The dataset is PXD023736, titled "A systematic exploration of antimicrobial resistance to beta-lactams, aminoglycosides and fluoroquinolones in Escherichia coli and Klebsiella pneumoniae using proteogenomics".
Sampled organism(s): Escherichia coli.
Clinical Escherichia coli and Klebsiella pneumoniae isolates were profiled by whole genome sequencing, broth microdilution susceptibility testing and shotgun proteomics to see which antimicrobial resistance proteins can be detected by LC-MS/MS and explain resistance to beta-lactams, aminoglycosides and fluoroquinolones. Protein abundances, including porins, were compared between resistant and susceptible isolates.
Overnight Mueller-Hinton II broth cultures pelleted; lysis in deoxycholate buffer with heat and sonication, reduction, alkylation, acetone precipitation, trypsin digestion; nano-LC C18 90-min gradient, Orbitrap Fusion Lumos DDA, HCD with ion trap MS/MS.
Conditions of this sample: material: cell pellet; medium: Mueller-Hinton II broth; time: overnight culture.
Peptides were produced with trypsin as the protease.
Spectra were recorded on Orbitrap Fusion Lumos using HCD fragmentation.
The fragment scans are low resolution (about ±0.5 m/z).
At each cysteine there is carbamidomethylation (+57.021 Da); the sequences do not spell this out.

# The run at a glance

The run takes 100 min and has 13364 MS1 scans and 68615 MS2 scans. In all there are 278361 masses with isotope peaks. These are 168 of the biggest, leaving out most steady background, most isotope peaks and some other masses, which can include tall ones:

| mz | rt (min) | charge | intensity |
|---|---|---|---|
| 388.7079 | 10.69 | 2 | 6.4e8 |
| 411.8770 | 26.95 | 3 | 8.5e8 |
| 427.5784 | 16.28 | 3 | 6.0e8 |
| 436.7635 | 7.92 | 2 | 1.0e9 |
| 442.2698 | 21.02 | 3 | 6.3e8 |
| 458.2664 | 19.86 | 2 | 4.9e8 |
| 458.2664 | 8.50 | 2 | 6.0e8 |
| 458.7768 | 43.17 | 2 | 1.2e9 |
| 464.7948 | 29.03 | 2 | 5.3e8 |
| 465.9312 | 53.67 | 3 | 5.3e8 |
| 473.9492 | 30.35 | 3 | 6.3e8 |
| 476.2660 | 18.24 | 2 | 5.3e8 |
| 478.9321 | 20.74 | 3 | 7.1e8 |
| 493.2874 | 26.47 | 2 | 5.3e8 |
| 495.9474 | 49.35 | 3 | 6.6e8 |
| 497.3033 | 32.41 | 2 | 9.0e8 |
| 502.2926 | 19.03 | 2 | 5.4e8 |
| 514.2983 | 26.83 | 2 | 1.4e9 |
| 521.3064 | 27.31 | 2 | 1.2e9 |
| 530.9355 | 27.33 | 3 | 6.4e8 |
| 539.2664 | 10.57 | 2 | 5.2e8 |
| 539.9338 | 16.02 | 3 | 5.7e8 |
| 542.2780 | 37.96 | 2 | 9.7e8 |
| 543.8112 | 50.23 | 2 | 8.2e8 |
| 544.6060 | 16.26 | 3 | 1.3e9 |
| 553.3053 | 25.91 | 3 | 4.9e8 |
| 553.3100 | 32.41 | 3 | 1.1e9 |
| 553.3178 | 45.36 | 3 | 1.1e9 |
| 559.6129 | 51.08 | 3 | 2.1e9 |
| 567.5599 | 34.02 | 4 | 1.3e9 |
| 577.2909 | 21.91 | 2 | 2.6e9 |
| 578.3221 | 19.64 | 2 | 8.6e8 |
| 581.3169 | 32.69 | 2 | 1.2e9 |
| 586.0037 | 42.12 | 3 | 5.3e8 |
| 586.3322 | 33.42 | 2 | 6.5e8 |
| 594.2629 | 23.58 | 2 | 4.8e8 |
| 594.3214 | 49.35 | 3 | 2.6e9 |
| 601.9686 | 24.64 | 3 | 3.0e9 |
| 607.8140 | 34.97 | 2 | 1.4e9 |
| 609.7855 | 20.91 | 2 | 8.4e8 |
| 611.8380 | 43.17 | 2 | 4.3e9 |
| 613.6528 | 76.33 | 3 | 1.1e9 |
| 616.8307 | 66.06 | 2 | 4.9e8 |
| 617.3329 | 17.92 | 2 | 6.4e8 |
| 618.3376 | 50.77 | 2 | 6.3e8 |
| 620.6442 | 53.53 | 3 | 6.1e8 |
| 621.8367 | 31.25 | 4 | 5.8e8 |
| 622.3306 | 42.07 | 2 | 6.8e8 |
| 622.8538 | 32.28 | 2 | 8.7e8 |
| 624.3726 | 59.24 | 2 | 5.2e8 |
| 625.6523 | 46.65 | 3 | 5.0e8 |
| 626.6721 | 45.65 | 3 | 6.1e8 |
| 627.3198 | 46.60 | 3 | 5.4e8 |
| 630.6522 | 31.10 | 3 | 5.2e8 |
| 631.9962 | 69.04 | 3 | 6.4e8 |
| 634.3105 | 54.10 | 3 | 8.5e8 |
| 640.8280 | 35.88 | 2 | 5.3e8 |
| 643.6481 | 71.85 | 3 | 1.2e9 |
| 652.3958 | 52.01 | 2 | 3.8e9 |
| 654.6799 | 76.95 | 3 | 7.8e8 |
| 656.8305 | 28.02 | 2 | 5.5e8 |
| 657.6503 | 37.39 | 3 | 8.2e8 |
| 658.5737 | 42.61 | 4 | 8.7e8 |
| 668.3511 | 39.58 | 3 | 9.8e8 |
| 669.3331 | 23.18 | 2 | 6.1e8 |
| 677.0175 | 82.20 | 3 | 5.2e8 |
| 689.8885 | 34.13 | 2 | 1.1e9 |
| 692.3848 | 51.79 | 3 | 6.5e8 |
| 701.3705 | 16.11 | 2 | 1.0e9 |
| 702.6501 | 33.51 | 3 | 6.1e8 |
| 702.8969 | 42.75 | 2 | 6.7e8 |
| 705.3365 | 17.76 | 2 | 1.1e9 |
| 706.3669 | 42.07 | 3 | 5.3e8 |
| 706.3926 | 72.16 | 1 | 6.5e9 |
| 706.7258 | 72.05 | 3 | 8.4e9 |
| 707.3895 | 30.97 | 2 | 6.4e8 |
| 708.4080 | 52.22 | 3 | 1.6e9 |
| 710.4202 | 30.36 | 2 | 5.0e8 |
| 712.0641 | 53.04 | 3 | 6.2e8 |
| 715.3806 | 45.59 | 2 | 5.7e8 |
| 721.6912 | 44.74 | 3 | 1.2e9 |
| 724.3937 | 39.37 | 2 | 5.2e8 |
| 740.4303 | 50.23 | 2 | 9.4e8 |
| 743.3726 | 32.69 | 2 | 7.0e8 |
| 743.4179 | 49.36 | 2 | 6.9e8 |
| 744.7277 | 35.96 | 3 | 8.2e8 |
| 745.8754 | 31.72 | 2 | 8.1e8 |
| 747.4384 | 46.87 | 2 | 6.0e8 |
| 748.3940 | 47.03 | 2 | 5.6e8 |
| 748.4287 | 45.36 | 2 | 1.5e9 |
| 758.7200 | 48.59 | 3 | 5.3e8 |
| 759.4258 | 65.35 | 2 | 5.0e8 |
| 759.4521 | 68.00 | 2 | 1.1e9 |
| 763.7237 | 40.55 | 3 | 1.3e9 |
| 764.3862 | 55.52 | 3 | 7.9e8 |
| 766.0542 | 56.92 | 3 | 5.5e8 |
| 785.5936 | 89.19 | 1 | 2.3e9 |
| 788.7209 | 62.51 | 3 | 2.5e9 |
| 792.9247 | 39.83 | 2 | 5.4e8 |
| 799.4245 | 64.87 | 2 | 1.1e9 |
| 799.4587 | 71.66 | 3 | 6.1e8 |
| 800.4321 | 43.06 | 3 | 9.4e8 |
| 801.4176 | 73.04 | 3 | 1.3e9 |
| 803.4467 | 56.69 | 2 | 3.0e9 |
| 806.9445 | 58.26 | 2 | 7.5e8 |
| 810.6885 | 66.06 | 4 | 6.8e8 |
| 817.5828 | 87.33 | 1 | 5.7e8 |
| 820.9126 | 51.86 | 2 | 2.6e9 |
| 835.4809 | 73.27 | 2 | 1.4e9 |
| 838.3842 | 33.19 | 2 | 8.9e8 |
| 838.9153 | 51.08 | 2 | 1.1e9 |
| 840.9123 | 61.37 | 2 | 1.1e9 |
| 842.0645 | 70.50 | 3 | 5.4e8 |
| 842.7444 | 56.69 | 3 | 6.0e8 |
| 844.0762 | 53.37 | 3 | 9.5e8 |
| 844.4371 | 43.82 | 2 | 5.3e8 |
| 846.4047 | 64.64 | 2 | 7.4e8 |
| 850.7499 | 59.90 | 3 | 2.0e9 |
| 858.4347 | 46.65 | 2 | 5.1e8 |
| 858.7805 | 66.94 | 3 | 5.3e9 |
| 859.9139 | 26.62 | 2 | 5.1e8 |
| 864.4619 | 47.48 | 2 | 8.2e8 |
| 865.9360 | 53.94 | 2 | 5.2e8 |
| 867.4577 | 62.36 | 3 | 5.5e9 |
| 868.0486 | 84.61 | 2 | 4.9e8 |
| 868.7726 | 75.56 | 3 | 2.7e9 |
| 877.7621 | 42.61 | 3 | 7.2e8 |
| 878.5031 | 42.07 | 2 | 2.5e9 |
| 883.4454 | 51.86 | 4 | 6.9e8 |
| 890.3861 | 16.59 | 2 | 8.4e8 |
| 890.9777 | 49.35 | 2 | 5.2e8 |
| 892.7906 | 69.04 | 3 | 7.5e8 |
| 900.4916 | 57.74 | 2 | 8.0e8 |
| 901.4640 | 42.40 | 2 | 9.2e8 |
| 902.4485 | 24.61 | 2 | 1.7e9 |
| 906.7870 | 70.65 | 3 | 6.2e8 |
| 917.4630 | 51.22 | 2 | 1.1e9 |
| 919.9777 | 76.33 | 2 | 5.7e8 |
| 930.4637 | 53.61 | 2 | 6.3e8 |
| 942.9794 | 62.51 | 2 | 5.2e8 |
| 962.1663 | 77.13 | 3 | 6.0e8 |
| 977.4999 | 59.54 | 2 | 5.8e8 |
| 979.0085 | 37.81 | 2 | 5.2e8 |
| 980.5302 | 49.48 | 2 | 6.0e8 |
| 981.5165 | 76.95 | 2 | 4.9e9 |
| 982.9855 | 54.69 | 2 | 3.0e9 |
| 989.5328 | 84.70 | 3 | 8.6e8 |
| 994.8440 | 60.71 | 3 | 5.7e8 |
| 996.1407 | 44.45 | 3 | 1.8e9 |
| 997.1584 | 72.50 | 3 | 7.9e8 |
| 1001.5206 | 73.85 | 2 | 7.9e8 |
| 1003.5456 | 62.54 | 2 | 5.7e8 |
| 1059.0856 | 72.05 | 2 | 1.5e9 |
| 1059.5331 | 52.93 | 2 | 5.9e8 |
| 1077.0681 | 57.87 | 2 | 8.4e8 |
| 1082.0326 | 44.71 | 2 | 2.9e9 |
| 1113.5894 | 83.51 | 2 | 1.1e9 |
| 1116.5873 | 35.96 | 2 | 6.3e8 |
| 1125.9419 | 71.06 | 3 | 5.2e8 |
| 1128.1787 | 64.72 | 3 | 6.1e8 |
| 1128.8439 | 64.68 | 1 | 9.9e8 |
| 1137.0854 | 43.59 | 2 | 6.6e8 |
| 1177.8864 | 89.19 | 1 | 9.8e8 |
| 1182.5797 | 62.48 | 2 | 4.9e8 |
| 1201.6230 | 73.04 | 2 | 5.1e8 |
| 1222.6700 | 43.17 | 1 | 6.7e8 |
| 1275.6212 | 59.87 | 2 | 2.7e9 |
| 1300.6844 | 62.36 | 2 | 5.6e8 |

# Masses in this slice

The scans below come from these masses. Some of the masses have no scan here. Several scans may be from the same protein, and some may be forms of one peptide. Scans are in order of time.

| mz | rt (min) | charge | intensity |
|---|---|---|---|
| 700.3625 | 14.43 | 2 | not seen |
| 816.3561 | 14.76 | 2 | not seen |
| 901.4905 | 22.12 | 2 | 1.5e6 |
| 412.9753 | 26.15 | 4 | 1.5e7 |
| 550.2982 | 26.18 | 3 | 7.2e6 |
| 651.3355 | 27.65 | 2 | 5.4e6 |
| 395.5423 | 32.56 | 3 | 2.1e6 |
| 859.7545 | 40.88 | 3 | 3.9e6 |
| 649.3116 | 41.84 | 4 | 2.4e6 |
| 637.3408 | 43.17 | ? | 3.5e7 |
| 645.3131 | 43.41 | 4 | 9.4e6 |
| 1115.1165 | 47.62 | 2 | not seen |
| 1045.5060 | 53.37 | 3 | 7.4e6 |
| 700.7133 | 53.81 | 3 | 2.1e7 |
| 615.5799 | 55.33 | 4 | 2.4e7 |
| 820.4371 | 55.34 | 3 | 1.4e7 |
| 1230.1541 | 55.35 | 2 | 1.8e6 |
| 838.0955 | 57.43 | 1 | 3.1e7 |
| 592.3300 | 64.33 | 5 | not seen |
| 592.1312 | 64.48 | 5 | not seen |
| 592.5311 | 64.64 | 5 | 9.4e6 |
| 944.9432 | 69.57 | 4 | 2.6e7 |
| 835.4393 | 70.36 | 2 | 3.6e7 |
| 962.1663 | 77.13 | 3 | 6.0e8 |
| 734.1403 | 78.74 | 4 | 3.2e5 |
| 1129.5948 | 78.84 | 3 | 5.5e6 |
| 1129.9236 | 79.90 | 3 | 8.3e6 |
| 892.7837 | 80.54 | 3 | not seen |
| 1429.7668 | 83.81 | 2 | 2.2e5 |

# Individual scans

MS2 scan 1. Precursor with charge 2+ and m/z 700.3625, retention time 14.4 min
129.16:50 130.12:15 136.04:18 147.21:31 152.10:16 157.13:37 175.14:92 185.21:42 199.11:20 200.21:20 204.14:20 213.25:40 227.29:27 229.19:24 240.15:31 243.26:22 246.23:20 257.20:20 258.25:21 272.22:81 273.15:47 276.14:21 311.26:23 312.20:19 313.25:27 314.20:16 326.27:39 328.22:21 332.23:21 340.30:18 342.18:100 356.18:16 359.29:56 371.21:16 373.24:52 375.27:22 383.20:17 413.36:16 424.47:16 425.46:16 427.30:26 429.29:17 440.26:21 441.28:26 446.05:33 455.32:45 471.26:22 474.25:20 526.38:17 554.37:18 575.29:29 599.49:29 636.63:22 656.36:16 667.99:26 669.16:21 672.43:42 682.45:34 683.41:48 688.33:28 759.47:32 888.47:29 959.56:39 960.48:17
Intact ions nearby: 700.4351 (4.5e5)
Ion assignments: 129.16 -> y1-H2O, 185.21 -> b2, 959.56 -> y9, 157.13 -> a2, 759.47 -> y7, 147.21 -> y1, 575.29 -> y5, 888.47 -> y8, 688.33 -> y6, 313.25 -> b3, 441.28 -> b4, 332.23 -> y3, 204.14 -> y2, 960.48 -> y9 isotope, 429.29 -> y4-NH3, 413.36 -> a4
Match: LAQQAEALENQGK
Chance of being right: 0.99

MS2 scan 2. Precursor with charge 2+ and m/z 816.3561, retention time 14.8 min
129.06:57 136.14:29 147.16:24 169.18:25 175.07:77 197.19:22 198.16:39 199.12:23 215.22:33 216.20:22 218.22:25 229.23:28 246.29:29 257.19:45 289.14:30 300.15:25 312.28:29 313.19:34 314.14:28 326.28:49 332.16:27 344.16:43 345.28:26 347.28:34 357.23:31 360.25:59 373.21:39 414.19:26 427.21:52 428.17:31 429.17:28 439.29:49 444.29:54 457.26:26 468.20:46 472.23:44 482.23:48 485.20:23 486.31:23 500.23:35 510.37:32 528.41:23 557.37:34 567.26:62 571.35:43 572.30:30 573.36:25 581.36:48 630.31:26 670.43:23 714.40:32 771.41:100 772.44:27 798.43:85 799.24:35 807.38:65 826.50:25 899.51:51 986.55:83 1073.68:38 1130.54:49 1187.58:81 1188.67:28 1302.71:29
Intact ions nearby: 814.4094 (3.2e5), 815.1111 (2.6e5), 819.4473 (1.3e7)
Ion assignments: 771.41 -> y7, 986.55 -> y9, 1187.58 -> y12, 175.07 -> y1, 807.38 -> p-H2O++, 567.26 -> y5, 427.21 -> b4-H2O, 899.51 -> y8, 1130.54 -> y11, 198.16 -> b2-H2O, 1073.68 -> y10, 347.28 -> y3, 313.19 -> b3-NH3, 510.37 -> y4, 714.40 -> y6, 312.28 -> b3-H2O, 1302.71 -> y13, 246.29 -> y2, 136.14 -> Imm-Y, 229.23 -> y2-NH3, 1188.67 -> y12 isotope, 772.44 -> y7 isotope, 485.20 -> b5-NH3, 528.41 -> y10-H2O++
Match: QSNDGGSSQGFGYTAR
Chance of being right: 0.99

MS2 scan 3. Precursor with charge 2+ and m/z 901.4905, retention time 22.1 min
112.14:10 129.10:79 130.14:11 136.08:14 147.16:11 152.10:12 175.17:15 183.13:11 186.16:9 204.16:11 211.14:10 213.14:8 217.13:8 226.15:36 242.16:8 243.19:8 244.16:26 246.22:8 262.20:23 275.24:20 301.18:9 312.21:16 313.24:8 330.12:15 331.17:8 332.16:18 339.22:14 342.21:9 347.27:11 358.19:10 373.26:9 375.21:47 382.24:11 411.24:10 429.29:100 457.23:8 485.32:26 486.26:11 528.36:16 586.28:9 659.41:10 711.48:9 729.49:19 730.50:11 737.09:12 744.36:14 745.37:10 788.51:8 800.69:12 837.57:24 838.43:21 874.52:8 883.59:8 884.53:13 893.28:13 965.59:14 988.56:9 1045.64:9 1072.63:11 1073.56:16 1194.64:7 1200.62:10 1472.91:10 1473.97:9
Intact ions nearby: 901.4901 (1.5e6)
Ion assignments: 129.10 -> y1-H2O, 485.32 -> y4, 275.24 -> y2, 729.49 -> y6, 1073.56 -> b9, 312.21 -> b3-H2O, 330.12 -> b3, 136.08 -> Imm-Y, 737.09 -> y12++, 147.16 -> y1, 486.26 -> y4 isotope, 730.50 -> y6 isotope, 659.41 -> b11++, 1472.91 -> y12, 711.48 -> b6 or y6-H2O, 1473.97 -> y12 isotope, 874.52 -> b7
Match: SNKPFHYQAPFPLKK
Chance of being right: 0.99

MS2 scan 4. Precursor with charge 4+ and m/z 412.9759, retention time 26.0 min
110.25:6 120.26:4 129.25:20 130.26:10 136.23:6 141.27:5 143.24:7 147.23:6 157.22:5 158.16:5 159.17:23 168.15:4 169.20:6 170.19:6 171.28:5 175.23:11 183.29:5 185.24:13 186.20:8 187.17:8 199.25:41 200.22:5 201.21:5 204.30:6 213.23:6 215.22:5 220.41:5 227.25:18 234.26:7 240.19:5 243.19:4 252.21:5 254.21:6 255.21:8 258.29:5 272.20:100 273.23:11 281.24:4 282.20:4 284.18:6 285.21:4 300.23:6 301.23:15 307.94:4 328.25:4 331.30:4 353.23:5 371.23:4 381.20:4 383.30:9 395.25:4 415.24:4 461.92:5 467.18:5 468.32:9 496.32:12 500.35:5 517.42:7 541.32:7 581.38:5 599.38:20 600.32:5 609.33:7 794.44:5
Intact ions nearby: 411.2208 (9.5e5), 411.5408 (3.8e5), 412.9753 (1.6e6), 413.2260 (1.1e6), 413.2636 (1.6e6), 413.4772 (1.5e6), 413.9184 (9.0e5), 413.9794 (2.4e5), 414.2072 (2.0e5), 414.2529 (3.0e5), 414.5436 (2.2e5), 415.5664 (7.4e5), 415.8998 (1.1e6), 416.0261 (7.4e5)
Ion assignments: 159.17 -> Imm-W, 129.25 -> y1-H2O, 301.23 -> y3, 383.30 -> y10-H2O+++ or y10-NH3+++, 468.32 -> b4-NH3, 204.30 -> y2, 147.23 -> y1, 110.25 -> Imm-H, 794.44 -> y7, 158.16 -> a2, 415.24 -> y4
Match: QGIWIEKLEHNPGK
Chance of being right: 0.99

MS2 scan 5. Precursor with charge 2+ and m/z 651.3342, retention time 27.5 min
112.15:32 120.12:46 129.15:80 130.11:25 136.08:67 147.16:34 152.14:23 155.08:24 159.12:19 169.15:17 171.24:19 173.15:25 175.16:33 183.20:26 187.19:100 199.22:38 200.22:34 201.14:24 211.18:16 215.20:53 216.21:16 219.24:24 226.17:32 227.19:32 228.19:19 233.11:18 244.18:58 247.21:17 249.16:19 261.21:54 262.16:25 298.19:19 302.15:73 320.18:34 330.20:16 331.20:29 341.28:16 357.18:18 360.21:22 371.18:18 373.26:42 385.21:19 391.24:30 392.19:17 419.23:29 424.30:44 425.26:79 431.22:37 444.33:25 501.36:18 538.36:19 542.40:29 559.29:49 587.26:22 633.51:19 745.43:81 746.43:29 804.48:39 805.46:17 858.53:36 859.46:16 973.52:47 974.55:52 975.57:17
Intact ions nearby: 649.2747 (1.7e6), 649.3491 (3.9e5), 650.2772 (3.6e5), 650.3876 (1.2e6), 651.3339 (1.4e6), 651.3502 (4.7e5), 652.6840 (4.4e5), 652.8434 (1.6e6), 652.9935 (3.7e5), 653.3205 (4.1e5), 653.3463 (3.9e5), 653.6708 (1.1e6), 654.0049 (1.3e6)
Ion assignments: 745.43 -> y6, 559.29 -> y5, 973.52 -> y8, 373.26 -> y6++, 431.22 -> y4, 858.53 -> y7, 175.16 -> y1, 542.40 -> y5-NH3 or y9-H2O++, 746.43 -> y6 isotope, 183.20 -> b2-H2O, 444.33 -> b4, 173.15 -> a2, 201.14 -> b2, 360.21 -> y3, 159.12 -> Imm-W, 859.46 -> y7 isotope
Match: LSQDLWQAGQR
Chance of being right: 0.99

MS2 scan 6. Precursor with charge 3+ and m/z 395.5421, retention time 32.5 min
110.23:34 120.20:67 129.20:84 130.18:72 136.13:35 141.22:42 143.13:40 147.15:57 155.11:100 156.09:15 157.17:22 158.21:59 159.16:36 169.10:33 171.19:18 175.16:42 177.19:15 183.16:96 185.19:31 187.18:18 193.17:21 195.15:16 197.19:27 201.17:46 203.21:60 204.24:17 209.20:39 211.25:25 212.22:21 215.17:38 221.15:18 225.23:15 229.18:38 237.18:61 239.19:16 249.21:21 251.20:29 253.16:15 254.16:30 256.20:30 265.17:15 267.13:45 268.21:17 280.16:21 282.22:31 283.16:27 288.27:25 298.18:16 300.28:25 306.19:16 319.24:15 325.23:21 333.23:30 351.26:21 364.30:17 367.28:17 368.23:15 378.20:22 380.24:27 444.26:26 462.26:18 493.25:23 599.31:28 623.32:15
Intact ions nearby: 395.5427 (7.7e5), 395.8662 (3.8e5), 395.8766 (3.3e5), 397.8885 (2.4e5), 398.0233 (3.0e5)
Ion assignments: 237.18 -> b4++, 203.21 -> a2, 147.15 -> y1, 110.23 -> Imm-H, 333.23 -> y2, 599.31 -> y4, 444.26 -> y3-H2O, 300.28 -> y4++, 462.26 -> y3
Match: MVELLHEWK
Chance of being right: 0.95

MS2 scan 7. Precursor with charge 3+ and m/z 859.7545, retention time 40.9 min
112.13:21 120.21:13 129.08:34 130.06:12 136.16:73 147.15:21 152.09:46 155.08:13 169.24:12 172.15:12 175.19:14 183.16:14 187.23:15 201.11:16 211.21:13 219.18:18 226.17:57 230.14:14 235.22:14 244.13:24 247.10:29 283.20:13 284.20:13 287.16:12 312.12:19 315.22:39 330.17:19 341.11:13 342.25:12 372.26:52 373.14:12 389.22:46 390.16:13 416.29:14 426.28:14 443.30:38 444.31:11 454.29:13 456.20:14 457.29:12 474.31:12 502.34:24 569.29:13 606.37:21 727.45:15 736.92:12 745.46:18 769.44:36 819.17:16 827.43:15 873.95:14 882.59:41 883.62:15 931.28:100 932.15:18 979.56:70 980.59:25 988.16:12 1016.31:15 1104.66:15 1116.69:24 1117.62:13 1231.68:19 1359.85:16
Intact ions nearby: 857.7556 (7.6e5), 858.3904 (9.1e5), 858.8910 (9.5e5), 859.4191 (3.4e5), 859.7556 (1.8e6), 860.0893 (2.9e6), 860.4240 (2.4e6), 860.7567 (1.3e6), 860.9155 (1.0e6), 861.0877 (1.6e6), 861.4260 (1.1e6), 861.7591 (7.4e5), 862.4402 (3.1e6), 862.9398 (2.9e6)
Ion assignments: 931.28 -> y16++, 136.16 -> Imm-Y, 979.56 -> y9, 372.26 -> y4, 882.59 -> y8 or y15++, 315.22 -> y3, 443.30 -> y5, 769.44 -> y7, 129.08 -> y1-H2O, 247.10 -> b2, 980.59 -> y9 isotope, 1116.69 -> y10, 606.37 -> y6, 147.15 -> y1, 1231.68 -> y11, 219.18 -> a2, 1359.85 -> y12, 1016.31 -> y18++, 426.28 -> y5-NH3, 1117.62 -> y10 isotope, 373.14 -> y4 isotope, 736.92 -> y13++, 444.31 -> y5 isotope
Match: MDNGEGLPQYIKDHPIYYAGPAK
Chance of being right: 0.99

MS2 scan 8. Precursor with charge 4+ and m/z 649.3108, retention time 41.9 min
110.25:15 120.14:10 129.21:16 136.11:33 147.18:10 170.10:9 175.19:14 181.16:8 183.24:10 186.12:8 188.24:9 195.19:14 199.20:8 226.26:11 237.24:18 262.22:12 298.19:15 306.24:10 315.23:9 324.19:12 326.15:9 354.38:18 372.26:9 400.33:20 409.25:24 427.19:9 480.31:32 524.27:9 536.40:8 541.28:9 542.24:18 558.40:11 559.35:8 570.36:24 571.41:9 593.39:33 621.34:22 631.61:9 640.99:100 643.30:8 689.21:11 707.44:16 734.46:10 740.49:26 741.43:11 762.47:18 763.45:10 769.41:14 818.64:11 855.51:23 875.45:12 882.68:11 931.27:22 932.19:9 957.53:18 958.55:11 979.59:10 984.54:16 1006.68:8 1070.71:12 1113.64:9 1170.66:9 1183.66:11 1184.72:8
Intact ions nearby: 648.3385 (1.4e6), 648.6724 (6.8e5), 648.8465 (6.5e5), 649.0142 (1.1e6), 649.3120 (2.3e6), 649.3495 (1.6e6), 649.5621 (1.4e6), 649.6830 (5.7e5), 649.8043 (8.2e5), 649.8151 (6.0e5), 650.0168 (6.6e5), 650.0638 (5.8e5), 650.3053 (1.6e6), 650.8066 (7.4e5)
Compared with scan 7, this peptide measures about 16.97 Da heavier. Shared peaks include that scan's y1, y3, y4, y7, y9 and y16++.
Ion assignments: 136.11 -> Imm-Y, 480.31 -> b9++, 621.34 -> b6 or y16+++, 931.27 -> y16++, 110.25 -> Imm-H, 298.19 -> y3-NH3, 769.41 -> y7, 882.68 -> y15++ or y8, 818.64 -> y14++, 147.18 -> y1, 979.59 -> y9, 120.14 -> a1, 315.23 -> y3, 372.26 -> y4
Match: M(+15.99)DN(+0.98)GEGLPQYIKDHPIYYAGPAK
Chance of being right: 0.80

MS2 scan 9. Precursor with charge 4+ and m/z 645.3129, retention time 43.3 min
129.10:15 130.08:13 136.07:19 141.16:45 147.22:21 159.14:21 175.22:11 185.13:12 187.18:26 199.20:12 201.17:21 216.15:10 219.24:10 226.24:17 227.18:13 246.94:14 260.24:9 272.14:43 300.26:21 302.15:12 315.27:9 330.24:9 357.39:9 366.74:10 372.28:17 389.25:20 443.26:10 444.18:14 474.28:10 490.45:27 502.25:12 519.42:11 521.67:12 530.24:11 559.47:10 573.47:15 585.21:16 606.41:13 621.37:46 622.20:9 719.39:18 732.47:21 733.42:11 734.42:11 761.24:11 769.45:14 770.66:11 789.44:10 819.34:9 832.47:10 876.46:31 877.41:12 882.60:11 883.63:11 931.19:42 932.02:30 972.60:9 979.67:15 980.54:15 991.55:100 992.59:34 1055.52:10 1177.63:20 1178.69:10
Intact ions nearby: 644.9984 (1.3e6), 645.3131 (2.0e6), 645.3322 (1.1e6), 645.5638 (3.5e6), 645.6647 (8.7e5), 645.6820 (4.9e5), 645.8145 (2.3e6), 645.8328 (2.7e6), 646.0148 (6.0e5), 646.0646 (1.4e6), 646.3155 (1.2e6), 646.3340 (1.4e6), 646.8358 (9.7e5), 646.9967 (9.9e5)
Relative to scan 7, this peptide measures about 0.98 Da heavier. The peaks in common include scan 7's y1, y3, y4, y5, y6, y7, y9 and y16++.
Ion assignments: 621.37 -> y16+++, 931.19 -> y16++, 490.45 -> y9++, 147.22 -> y1, 136.07 -> Imm-Y, 372.28 -> y4, 979.67 -> y9, 129.10 -> y1-H2O, 769.45 -> y7, 606.41 -> y6, 530.24 -> b5-H2O, 882.60 -> y8 or y15++, 219.24 -> a2, 443.26 -> y5, 315.27 -> y3
Match: MDN(+0.98)GEGLPQYIKDHPIYYAGPAK
Chance of being right: 0.80

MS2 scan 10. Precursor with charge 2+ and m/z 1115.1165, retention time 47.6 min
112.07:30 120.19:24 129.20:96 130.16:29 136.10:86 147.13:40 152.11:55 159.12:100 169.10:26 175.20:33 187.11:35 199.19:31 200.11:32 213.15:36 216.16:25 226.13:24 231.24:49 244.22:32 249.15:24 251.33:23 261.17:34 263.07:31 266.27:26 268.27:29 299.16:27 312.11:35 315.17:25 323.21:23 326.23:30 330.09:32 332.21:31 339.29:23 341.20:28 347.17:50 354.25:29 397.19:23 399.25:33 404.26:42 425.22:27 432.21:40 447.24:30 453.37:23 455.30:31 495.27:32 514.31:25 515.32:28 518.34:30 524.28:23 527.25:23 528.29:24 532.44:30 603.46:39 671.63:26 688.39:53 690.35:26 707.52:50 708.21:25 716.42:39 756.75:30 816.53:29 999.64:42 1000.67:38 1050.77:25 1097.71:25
Ion assignments: 129.20 -> y1-H2O, 136.10 -> Imm-Y, 347.17 -> y3, 707.52 -> b15++, 404.26 -> y4, 147.13 -> y1, 603.46 -> y6, 716.42 -> y7, 532.44 -> y5, 515.32 -> y5-NH3, 690.35 -> b6, 266.27 -> b2, 514.31 -> y5-H2O, 1050.77 -> y22++, 528.29 -> y11++, 120.19 -> Imm-F, 249.15 -> b2-NH3, 527.25 -> b5, 323.21 -> b3
Match: KHGGFYLGSIGGPAAVLAQGSIK selected as M+1
Chance of being right: 0.99

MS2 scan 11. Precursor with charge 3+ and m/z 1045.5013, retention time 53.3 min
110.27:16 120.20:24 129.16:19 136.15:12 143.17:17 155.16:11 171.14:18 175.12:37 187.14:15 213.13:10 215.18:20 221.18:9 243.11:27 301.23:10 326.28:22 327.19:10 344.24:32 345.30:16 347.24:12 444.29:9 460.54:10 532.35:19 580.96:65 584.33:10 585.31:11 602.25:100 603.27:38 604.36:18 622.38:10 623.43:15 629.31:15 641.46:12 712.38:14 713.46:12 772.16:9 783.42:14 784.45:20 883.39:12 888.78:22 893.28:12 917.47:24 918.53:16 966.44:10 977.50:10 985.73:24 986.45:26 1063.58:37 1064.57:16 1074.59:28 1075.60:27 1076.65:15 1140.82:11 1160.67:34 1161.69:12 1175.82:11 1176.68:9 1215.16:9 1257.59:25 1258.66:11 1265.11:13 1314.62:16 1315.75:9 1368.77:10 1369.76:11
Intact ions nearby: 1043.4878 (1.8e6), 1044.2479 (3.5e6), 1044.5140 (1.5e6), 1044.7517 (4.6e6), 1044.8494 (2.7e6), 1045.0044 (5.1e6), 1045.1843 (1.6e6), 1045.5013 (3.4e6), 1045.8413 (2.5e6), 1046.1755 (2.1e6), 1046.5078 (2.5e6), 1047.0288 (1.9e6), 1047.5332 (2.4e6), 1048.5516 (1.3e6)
Ion assignments: 580.96 -> y11++, 175.12 -> y1, 1063.58 -> y10, 1160.67 -> y11, 1257.59 -> y12, 120.20 -> Imm-F, 215.18 -> y2-NH3, 532.35 -> y10++, 1064.57 -> y10 isotope, 1314.62 -> y13, 110.27 -> Imm-H, 623.43 -> b11++, 629.31 -> y12++, 347.24 -> b3, 1161.69 -> y11 isotope, 136.15 -> Imm-Y, 1258.66 -> y12 isotope, 1369.76 -> b26-H2O++, 622.38 -> y5, 966.44 -> y9, 444.29 -> b4-H2O, 1315.75 -> y13 isotope
Match: KAFDLGITHFDLANNYGPPPGSAEENFGR
Chance of being right: 0.90

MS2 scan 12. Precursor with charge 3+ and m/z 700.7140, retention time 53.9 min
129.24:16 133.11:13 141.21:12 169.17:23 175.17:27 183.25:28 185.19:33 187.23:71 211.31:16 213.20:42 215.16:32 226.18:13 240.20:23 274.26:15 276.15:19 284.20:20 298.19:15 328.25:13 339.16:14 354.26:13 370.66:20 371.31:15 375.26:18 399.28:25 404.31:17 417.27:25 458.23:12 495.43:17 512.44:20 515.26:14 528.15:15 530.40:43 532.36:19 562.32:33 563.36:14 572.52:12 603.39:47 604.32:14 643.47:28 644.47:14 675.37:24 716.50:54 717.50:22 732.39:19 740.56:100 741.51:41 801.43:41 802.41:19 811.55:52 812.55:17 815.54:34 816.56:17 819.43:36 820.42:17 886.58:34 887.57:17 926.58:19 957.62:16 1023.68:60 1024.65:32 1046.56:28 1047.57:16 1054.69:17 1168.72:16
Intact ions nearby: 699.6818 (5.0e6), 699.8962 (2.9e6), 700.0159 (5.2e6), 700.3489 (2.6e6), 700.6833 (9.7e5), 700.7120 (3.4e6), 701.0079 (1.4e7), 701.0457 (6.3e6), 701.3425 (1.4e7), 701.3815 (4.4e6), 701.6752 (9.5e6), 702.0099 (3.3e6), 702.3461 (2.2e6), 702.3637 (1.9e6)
Ion assignments: 740.56 -> b16-H2O++, 716.50 -> y7, 603.39 -> y6, 801.43 -> b8-H2O, 819.43 -> b8, 815.54 -> y8, 886.58 -> y9, 562.32 -> b5, 1046.56 -> b11, 643.47 -> b14++, 399.28 -> b4, 675.37 -> b6, 717.50 -> y7 isotope, 732.39 -> b7, 802.41 -> b8-H2O isotope, 532.36 -> y5, 820.42 -> b8 isotope, 816.56 -> y8 isotope, 404.31 -> y4, 887.57 -> y9 isotope, 495.43 -> b10++, 1054.69 -> y11, 957.62 -> y10, 1047.57 -> b11 isotope, 1168.72 -> y13, 528.15 -> y11++, 563.36 -> b5 isotope, 604.32 -> y6 isotope, 572.52 -> b12++
Match: HGGFYLGSIGGPAAVLAQGSIK
Chance of being right: 0.99

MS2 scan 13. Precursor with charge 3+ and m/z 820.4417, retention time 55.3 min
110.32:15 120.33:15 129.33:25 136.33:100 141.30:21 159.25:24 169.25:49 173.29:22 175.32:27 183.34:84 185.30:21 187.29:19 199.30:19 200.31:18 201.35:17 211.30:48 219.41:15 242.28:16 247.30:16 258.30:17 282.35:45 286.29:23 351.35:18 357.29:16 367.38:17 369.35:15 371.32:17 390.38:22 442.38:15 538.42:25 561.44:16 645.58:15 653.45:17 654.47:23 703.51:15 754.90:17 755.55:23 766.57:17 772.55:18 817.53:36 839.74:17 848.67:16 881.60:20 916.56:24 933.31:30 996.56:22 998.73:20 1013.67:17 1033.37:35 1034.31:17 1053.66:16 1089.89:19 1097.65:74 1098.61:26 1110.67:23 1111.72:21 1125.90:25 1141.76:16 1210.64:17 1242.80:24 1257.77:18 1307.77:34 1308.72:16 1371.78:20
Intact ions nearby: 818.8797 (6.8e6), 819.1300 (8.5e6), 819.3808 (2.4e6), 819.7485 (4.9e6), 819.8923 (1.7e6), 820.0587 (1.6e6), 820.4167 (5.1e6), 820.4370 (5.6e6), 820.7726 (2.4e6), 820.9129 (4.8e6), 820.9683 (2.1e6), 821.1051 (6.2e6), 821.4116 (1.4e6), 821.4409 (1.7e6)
Ion assignments: 183.34 -> a2, 211.30 -> b2, 282.35 -> b3, 817.53 -> y7, 1033.37 -> y18++, 933.31 -> y16++, 175.32 -> y1, 916.56 -> y8, 159.25 -> Imm-W, 1110.67 -> y10, 286.29 -> y2-NH3, 390.38 -> y3, 1371.78 -> y12, 1089.89 -> y19++, 772.55 -> b14++, 1257.77 -> y11, 754.90 -> y13++, 367.38 -> a4, 1053.66 -> y9, 110.32 -> Imm-H, 703.51 -> y6, 120.33 -> Imm-F
Match: LPALSLGLWHNFGHVNALESQR
Chance of being right: 0.90

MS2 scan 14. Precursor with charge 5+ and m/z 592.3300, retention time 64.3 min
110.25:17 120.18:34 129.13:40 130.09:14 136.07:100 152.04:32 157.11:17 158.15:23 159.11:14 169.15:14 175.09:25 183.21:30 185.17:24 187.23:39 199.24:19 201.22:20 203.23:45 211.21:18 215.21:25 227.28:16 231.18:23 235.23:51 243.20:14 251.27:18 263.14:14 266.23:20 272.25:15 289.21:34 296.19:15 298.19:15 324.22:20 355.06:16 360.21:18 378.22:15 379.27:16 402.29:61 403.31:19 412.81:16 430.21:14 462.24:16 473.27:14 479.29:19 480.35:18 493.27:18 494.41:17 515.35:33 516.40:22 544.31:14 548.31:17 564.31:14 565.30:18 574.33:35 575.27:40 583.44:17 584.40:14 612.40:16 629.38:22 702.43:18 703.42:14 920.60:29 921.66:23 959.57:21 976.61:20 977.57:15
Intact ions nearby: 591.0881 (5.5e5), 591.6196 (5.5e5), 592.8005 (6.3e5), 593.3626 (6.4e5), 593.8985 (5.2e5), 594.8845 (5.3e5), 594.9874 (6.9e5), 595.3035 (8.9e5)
Ion assignments: 136.07 -> Imm-Y, 402.29 -> y3, 203.23 -> a2, 289.21 -> y2, 515.35 -> y4, 175.09 -> y1, 231.18 -> b2, 158.15 -> y1-NH3, 629.38 -> y5, 976.61 -> y8, 403.31 -> y3 isotope, 360.21 -> b3, 157.11 -> y1-H2O, 977.57 -> y8 isotope, 473.27 -> b4, 159.11 -> Imm-W
Match: MVELLHEWKIPLLIHQPSYNLLNR selected as M+1
Chance of being right: 0.80
Other possibilities: MVELLHEWKIPLLIHQ(+0.98)PSYNLLNR (0.05)
Deamidation and a 13C precursor both add about 1 Da.

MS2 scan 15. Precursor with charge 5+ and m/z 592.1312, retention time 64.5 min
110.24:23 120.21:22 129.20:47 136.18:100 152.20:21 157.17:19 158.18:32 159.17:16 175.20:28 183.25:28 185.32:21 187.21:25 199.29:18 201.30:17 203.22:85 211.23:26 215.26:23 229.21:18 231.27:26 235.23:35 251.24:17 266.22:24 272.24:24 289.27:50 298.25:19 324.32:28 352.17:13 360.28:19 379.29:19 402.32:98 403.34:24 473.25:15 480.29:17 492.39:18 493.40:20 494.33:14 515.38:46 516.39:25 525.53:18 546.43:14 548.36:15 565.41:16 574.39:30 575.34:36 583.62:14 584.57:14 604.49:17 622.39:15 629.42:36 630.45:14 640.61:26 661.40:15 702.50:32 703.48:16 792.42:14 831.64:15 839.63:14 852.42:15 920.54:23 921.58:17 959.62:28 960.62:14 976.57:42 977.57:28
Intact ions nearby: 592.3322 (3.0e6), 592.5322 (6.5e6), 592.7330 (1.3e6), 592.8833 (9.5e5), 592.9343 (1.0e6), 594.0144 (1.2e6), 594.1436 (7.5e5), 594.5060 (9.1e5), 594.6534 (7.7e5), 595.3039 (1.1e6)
Ion assignments: 136.18 -> Imm-Y, 402.32 -> y3, 203.22 -> a2, 289.27 -> y2, 515.38 -> y4, 976.57 -> y8, 629.42 -> y5, 702.50 -> y17+++, 158.18 -> y1-NH3, 175.20 -> y1, 977.57 -> y8 isotope, 231.27 -> b2, 640.61 -> b10++ or y16+++, 403.34 -> y3 isotope, 272.24 -> y2-NH3, 110.24 -> Imm-H, 360.28 -> b3, 157.17 -> y1-H2O, 159.17 -> Imm-W, 852.42 -> b7, 473.25 -> b4, 630.45 -> y5 isotope, 839.63 -> y14++, 792.42 -> y6
Match: MVELLHEWKIPLLIHQPSYNLLNR
Chance of being right: 0.99

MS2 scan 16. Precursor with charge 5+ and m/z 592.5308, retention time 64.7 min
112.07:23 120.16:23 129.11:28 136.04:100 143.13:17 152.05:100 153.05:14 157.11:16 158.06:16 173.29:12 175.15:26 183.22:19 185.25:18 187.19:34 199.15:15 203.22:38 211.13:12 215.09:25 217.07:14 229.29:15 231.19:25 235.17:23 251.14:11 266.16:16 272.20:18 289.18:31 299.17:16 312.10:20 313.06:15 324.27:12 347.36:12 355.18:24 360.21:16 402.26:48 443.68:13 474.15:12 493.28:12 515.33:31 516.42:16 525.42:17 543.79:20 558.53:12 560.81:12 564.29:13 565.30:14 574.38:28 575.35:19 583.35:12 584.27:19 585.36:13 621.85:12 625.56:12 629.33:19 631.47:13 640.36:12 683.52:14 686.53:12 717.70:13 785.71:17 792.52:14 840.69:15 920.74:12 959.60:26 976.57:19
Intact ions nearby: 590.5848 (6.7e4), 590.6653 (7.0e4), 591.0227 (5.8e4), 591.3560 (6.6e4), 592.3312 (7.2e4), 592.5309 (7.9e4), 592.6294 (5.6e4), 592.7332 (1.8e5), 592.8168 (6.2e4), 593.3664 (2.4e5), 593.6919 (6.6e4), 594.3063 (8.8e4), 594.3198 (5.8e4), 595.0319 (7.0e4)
Ion assignments: 136.04 -> Imm-Y, 402.26 -> y3, 203.22 -> a2, 515.33 -> y4, 289.18 -> y2, 175.15 -> y1, 231.19 -> b2, 976.57 -> y8, 629.33 -> y5, 272.20 -> y2-NH3, 157.11 -> y1-H2O, 360.21 -> b3, 792.52 -> y6, 640.36 -> b10++ or y16+++
Match: MVELLHEWKIPLLIHQPSYNLLNR selected as M+2
Chance of being right: 0.60
Other possibilities: MVELLHEWKIPLLIHQ(+0.98)PSYNLLNR selected as M+1 (0.35)
Deamidation and a 13C precursor both add about 1 Da.

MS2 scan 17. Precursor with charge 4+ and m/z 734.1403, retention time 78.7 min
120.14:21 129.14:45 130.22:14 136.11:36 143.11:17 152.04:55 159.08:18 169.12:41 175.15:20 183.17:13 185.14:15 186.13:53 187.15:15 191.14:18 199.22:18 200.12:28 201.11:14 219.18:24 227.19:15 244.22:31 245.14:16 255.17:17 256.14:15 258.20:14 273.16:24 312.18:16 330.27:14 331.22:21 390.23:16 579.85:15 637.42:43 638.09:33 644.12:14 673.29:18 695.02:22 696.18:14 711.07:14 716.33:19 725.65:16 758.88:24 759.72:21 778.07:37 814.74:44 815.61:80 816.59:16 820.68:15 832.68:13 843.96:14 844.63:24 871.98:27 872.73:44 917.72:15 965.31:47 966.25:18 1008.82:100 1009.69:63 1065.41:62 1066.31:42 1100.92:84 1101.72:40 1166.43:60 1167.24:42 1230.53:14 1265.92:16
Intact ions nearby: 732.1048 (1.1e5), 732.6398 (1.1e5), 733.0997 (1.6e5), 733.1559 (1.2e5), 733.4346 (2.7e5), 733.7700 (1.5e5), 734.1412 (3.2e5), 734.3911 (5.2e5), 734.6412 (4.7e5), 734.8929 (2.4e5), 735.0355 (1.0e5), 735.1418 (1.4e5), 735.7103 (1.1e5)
Ion assignments: 1008.82 -> y18++, 1100.92 -> y20++, 815.61 -> y15++, 1065.41 -> y19++, 1166.43 -> y21++, 186.13 -> b2, 965.31 -> y17++, 637.42 -> y12++, 778.07 -> y21+++, 871.98 -> y16++, 758.88 -> y14++, 273.16 -> b3, 695.02 -> y13++, 175.15 -> y1, 716.33 -> b7-H2O, 159.08 -> Imm-W, 255.17 -> b3-H2O, 390.23 -> y4, 1265.92 -> y23++, 820.68 -> y22+++, 579.85 -> y11++, 1230.53 -> y22++
Match: GQSMAQMALSWLLKDDRVTSVLIGASR
Chance of being right: 0.85
Other possibilities: GQSMAQMALSWLLKDERVTSVLVGASR (0.10)
More than one sequence is compatible with the scan.

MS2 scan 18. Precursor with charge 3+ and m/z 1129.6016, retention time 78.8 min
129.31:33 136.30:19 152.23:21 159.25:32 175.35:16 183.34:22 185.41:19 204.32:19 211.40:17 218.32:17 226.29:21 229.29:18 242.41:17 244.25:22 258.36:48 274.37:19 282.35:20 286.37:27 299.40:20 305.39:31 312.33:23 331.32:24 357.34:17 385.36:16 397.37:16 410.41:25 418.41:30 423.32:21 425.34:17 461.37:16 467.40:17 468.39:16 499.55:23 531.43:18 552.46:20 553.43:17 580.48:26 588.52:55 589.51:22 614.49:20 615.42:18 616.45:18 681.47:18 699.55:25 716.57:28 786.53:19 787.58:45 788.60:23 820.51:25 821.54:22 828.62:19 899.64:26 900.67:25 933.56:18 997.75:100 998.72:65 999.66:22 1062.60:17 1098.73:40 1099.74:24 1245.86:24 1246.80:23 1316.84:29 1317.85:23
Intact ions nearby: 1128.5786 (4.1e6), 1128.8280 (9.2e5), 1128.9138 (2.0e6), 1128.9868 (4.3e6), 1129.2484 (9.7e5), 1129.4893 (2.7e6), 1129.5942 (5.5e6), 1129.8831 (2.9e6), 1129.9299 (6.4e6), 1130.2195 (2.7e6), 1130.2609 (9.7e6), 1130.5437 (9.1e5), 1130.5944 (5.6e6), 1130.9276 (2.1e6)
Ion assignments: 997.75 -> y10, 998.72 -> y10 isotope, 588.52 -> y6, 258.36 -> a2, 787.58 -> y8, 1098.73 -> y11, 129.31 -> y1-H2O, 159.25 -> Imm-W, 305.39 -> y3, 418.41 -> y4, 1316.84 -> y13, 716.57 -> y7, 286.37 -> b2, 899.64 -> b8, 699.55 -> y7-NH3, 900.67 -> y9, 1245.86 -> y12, 1099.74 -> y11 isotope, 788.60 -> y8 isotope, 1246.80 -> y12 isotope, 1317.85 -> y13 isotope, 499.55 -> y10++, 589.51 -> y6 isotope, 204.32 -> y2, 786.53 -> b7, 531.43 -> y5
Match: WVDKSGLLDTLQNNGVGCIAFTPLAQGLLTGK
Chance of being right: 0.99

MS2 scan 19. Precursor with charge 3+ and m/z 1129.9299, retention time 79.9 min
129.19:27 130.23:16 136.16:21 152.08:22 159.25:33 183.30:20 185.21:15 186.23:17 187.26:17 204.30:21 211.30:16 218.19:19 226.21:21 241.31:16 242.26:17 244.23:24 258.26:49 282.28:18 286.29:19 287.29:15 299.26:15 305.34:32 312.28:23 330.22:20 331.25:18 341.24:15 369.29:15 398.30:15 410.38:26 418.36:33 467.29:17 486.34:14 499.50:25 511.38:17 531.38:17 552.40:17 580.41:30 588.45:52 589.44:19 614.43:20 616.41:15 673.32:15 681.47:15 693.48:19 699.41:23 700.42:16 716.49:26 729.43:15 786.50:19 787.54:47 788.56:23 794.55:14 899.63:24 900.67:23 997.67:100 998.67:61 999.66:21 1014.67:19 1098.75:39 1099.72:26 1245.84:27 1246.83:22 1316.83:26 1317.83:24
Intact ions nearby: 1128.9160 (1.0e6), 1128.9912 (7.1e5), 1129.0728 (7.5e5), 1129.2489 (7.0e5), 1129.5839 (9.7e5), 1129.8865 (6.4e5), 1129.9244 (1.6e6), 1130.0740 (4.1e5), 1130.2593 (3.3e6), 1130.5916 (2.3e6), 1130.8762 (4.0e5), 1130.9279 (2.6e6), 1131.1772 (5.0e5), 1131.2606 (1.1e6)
Ion assignments: 997.67 -> y10, 998.67 -> y10 isotope, 588.45 -> y6, 258.26 -> a2, 787.54 -> y8, 1098.75 -> y11, 159.25 -> Imm-W, 418.36 -> y4, 305.34 -> y3, 1245.84 -> y12, 129.19 -> y1-H2O, 716.49 -> y7, 1316.83 -> y13, 1099.72 -> y11 isotope, 499.50 -> y10++, 899.63 -> b8, 1317.83 -> y13 isotope, 900.67 -> y9, 788.56 -> y8 isotope, 1246.83 -> y12 isotope, 204.30 -> y2, 786.50 -> b7, 1014.67 -> b9, 286.29 -> b2, 589.44 -> y6 isotope, 531.38 -> y5, 511.38 -> b4-H2O, 186.23 -> y2-H2O, 673.32 -> b6, 616.41 -> b5
Match: WVDKSGLLDTLQNN(+0.98)GVGCIAFTPLAQGLLTGK
Chance of being right: 0.45
Other possibilities: WVDKSGLLDTLQNNGVGCIAFTPLAQGLLTGK selected as M+1 (0.40); WVDKSGLLDTLQN(+0.98)NGVGCIAFTPLAQGLLTGK (0.10)

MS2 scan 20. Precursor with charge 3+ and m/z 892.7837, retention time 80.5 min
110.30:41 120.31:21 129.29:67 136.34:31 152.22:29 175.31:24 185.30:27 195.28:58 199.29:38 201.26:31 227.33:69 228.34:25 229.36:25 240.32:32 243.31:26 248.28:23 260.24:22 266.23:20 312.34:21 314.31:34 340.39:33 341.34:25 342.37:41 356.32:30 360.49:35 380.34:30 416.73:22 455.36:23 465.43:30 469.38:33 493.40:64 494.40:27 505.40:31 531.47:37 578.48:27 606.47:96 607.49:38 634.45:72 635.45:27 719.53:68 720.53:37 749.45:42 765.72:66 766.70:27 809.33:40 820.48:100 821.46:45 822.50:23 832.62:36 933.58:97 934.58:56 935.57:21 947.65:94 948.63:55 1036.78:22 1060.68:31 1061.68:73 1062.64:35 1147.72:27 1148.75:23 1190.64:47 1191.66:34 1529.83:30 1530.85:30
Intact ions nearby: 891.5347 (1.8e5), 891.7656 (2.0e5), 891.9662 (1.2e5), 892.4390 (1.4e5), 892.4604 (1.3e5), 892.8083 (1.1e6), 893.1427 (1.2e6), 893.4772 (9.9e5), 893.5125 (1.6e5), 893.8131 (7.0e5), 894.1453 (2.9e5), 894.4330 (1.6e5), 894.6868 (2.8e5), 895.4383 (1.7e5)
Ion assignments: no ion series assigned
Match: none found

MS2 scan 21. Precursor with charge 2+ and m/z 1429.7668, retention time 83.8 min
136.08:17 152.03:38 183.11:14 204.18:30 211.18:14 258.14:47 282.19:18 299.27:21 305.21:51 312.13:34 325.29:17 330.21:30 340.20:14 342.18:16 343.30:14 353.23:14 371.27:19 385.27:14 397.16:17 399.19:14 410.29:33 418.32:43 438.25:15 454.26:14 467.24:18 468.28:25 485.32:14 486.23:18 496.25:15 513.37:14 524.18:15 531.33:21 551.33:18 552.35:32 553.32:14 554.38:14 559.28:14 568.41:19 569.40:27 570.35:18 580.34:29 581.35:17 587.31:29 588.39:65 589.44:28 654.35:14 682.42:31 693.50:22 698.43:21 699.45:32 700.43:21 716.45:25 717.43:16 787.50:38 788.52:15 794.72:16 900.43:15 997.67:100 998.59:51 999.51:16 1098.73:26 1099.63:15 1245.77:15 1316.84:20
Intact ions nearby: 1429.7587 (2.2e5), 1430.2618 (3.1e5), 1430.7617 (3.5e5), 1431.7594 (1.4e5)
Relative to scan 18, this peptide measures about 528.26 Da lighter. Shared peaks include that scan's y5, y6, y7, y8, y10, y11, y12 and y13. Shifted by that mass: that scan's b7 to 258.14 (b3 here), b8 to 371.27 (b4 here).
Ion assignments: 997.67 -> y10, 588.39 -> y6, 998.59 -> y10 isotope, 305.21 -> y3, 258.14 -> b3, 418.32 -> y4, 787.50 -> y8, 699.45 -> y7-NH3, 682.42 -> b7-H2O, 204.18 -> y2, 587.31 -> b6, 589.44 -> y6 isotope, 569.40 -> b6-H2O, 1098.73 -> y11, 468.28 -> b5-H2O, 716.45 -> y7, 531.33 -> y5, 698.43 -> y7-H2O, 700.43 -> b7, 1316.84 -> y13, 371.27 -> b4, 486.23 -> b5, 1099.63 -> y11 isotope, 788.52 -> y8 isotope, 1245.77 -> y12, 559.28 -> a6, 353.23 -> b4-H2O, 513.37 -> y5-H2O
Match: SGLLDTLQNNGVGCIAFTPLAQGLLTGK
Chance of being right: 0.90

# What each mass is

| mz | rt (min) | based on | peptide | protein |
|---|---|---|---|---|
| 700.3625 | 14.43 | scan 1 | LAQQAEALENQGK | bcsC |
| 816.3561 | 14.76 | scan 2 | QSNDGGSSQGFGYTAR | bcsC |
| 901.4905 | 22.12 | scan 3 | SNKPFHYQAPFPLKK | fumA |
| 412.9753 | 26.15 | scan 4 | QGIWIEKLEHNPGK | fumA |
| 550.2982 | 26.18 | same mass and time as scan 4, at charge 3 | QGIWIEKLEHNPGK | fumA |
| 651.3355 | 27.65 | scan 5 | LSQDLWQAGQR | bcsC |
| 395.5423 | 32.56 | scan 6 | MVELLHEWK | gpr |
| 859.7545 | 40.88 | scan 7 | MDNGEGLPQYIKDHPIYYAGPAK | fumA |
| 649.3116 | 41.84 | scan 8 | M(+15.99)DN(+0.98)GEGLPQYIKDHPIYYAGPAK (uncertain) | fumA, if the peptide is right |
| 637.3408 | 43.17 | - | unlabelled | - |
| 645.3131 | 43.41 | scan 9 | MDN(+0.98)GEGLPQYIKDHPIYYAGPAK (uncertain) | fumA, if the peptide is right |
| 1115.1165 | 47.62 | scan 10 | KHGGFYLGSIGGPAAVLAQGSIK selected as M+1 | fumA |
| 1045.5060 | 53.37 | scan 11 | KAFDLGITHFDLANNYGPPPGSAEENFGR | gpr |
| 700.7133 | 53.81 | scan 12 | HGGFYLGSIGGPAAVLAQGSIK | fumA |
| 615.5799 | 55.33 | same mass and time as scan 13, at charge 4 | LPALSLGLWHNFGHVNALESQR | gpr |
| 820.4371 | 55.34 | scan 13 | LPALSLGLWHNFGHVNALESQR | gpr |
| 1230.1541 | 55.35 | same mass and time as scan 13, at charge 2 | LPALSLGLWHNFGHVNALESQR | gpr |
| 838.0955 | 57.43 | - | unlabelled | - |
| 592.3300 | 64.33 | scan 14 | MVELLHEWKIPLLIHQPSYNLLNR selected as M+1 (uncertain) | gpr |
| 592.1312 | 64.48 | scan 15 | MVELLHEWKIPLLIHQPSYNLLNR | gpr |
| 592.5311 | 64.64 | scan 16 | MVELLHEWKIPLLIHQPSYNLLNR selected as M+2 (uncertain) | gpr |
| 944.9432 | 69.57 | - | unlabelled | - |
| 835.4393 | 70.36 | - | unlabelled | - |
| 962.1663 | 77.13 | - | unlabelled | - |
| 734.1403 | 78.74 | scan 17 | GQSMAQMALSWLLKDDRVTSVLIGASR | a variant or close relative of gpr |
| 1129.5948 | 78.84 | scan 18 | WVDKSGLLDTLQNNGVGCIAFTPLAQGLLTGK | gpr |
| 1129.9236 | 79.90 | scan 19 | WVDKSGLLDTLQNN(+0.98)GVGCIAFTPLAQGLLTGK (modification uncertain) | gpr |
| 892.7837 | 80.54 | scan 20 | unlabelled | - |
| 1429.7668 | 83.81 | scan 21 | SGLLDTLQNNGVGCIAFTPLAQGLLTGK | gpr |

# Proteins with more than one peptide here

- Scans 1, 2 and 5: 3 peptides of Cellulose synthase operon protein C (bcsC, P37650). These scans cover residues 464-476, 501-511 and 1084-1099 of its 1157 residues.
- Scans 3, 4, 7, 10 and 12: 5 peptides of Fumarate hydratase class I, aerobic (fumA, P0AC33). These scans cover residues 2-16, 331-344, 404-426 and 476-498 of its 548 residues. Scans 8 and 9 may belong here too.
- Scans 6, 11, 13, 14, 15, 16, 17, 18, 19 and 21: 7 peptides of L-glyceraldehyde 3-phosphate reductase (gpr, Q8X529) or of its close relatives.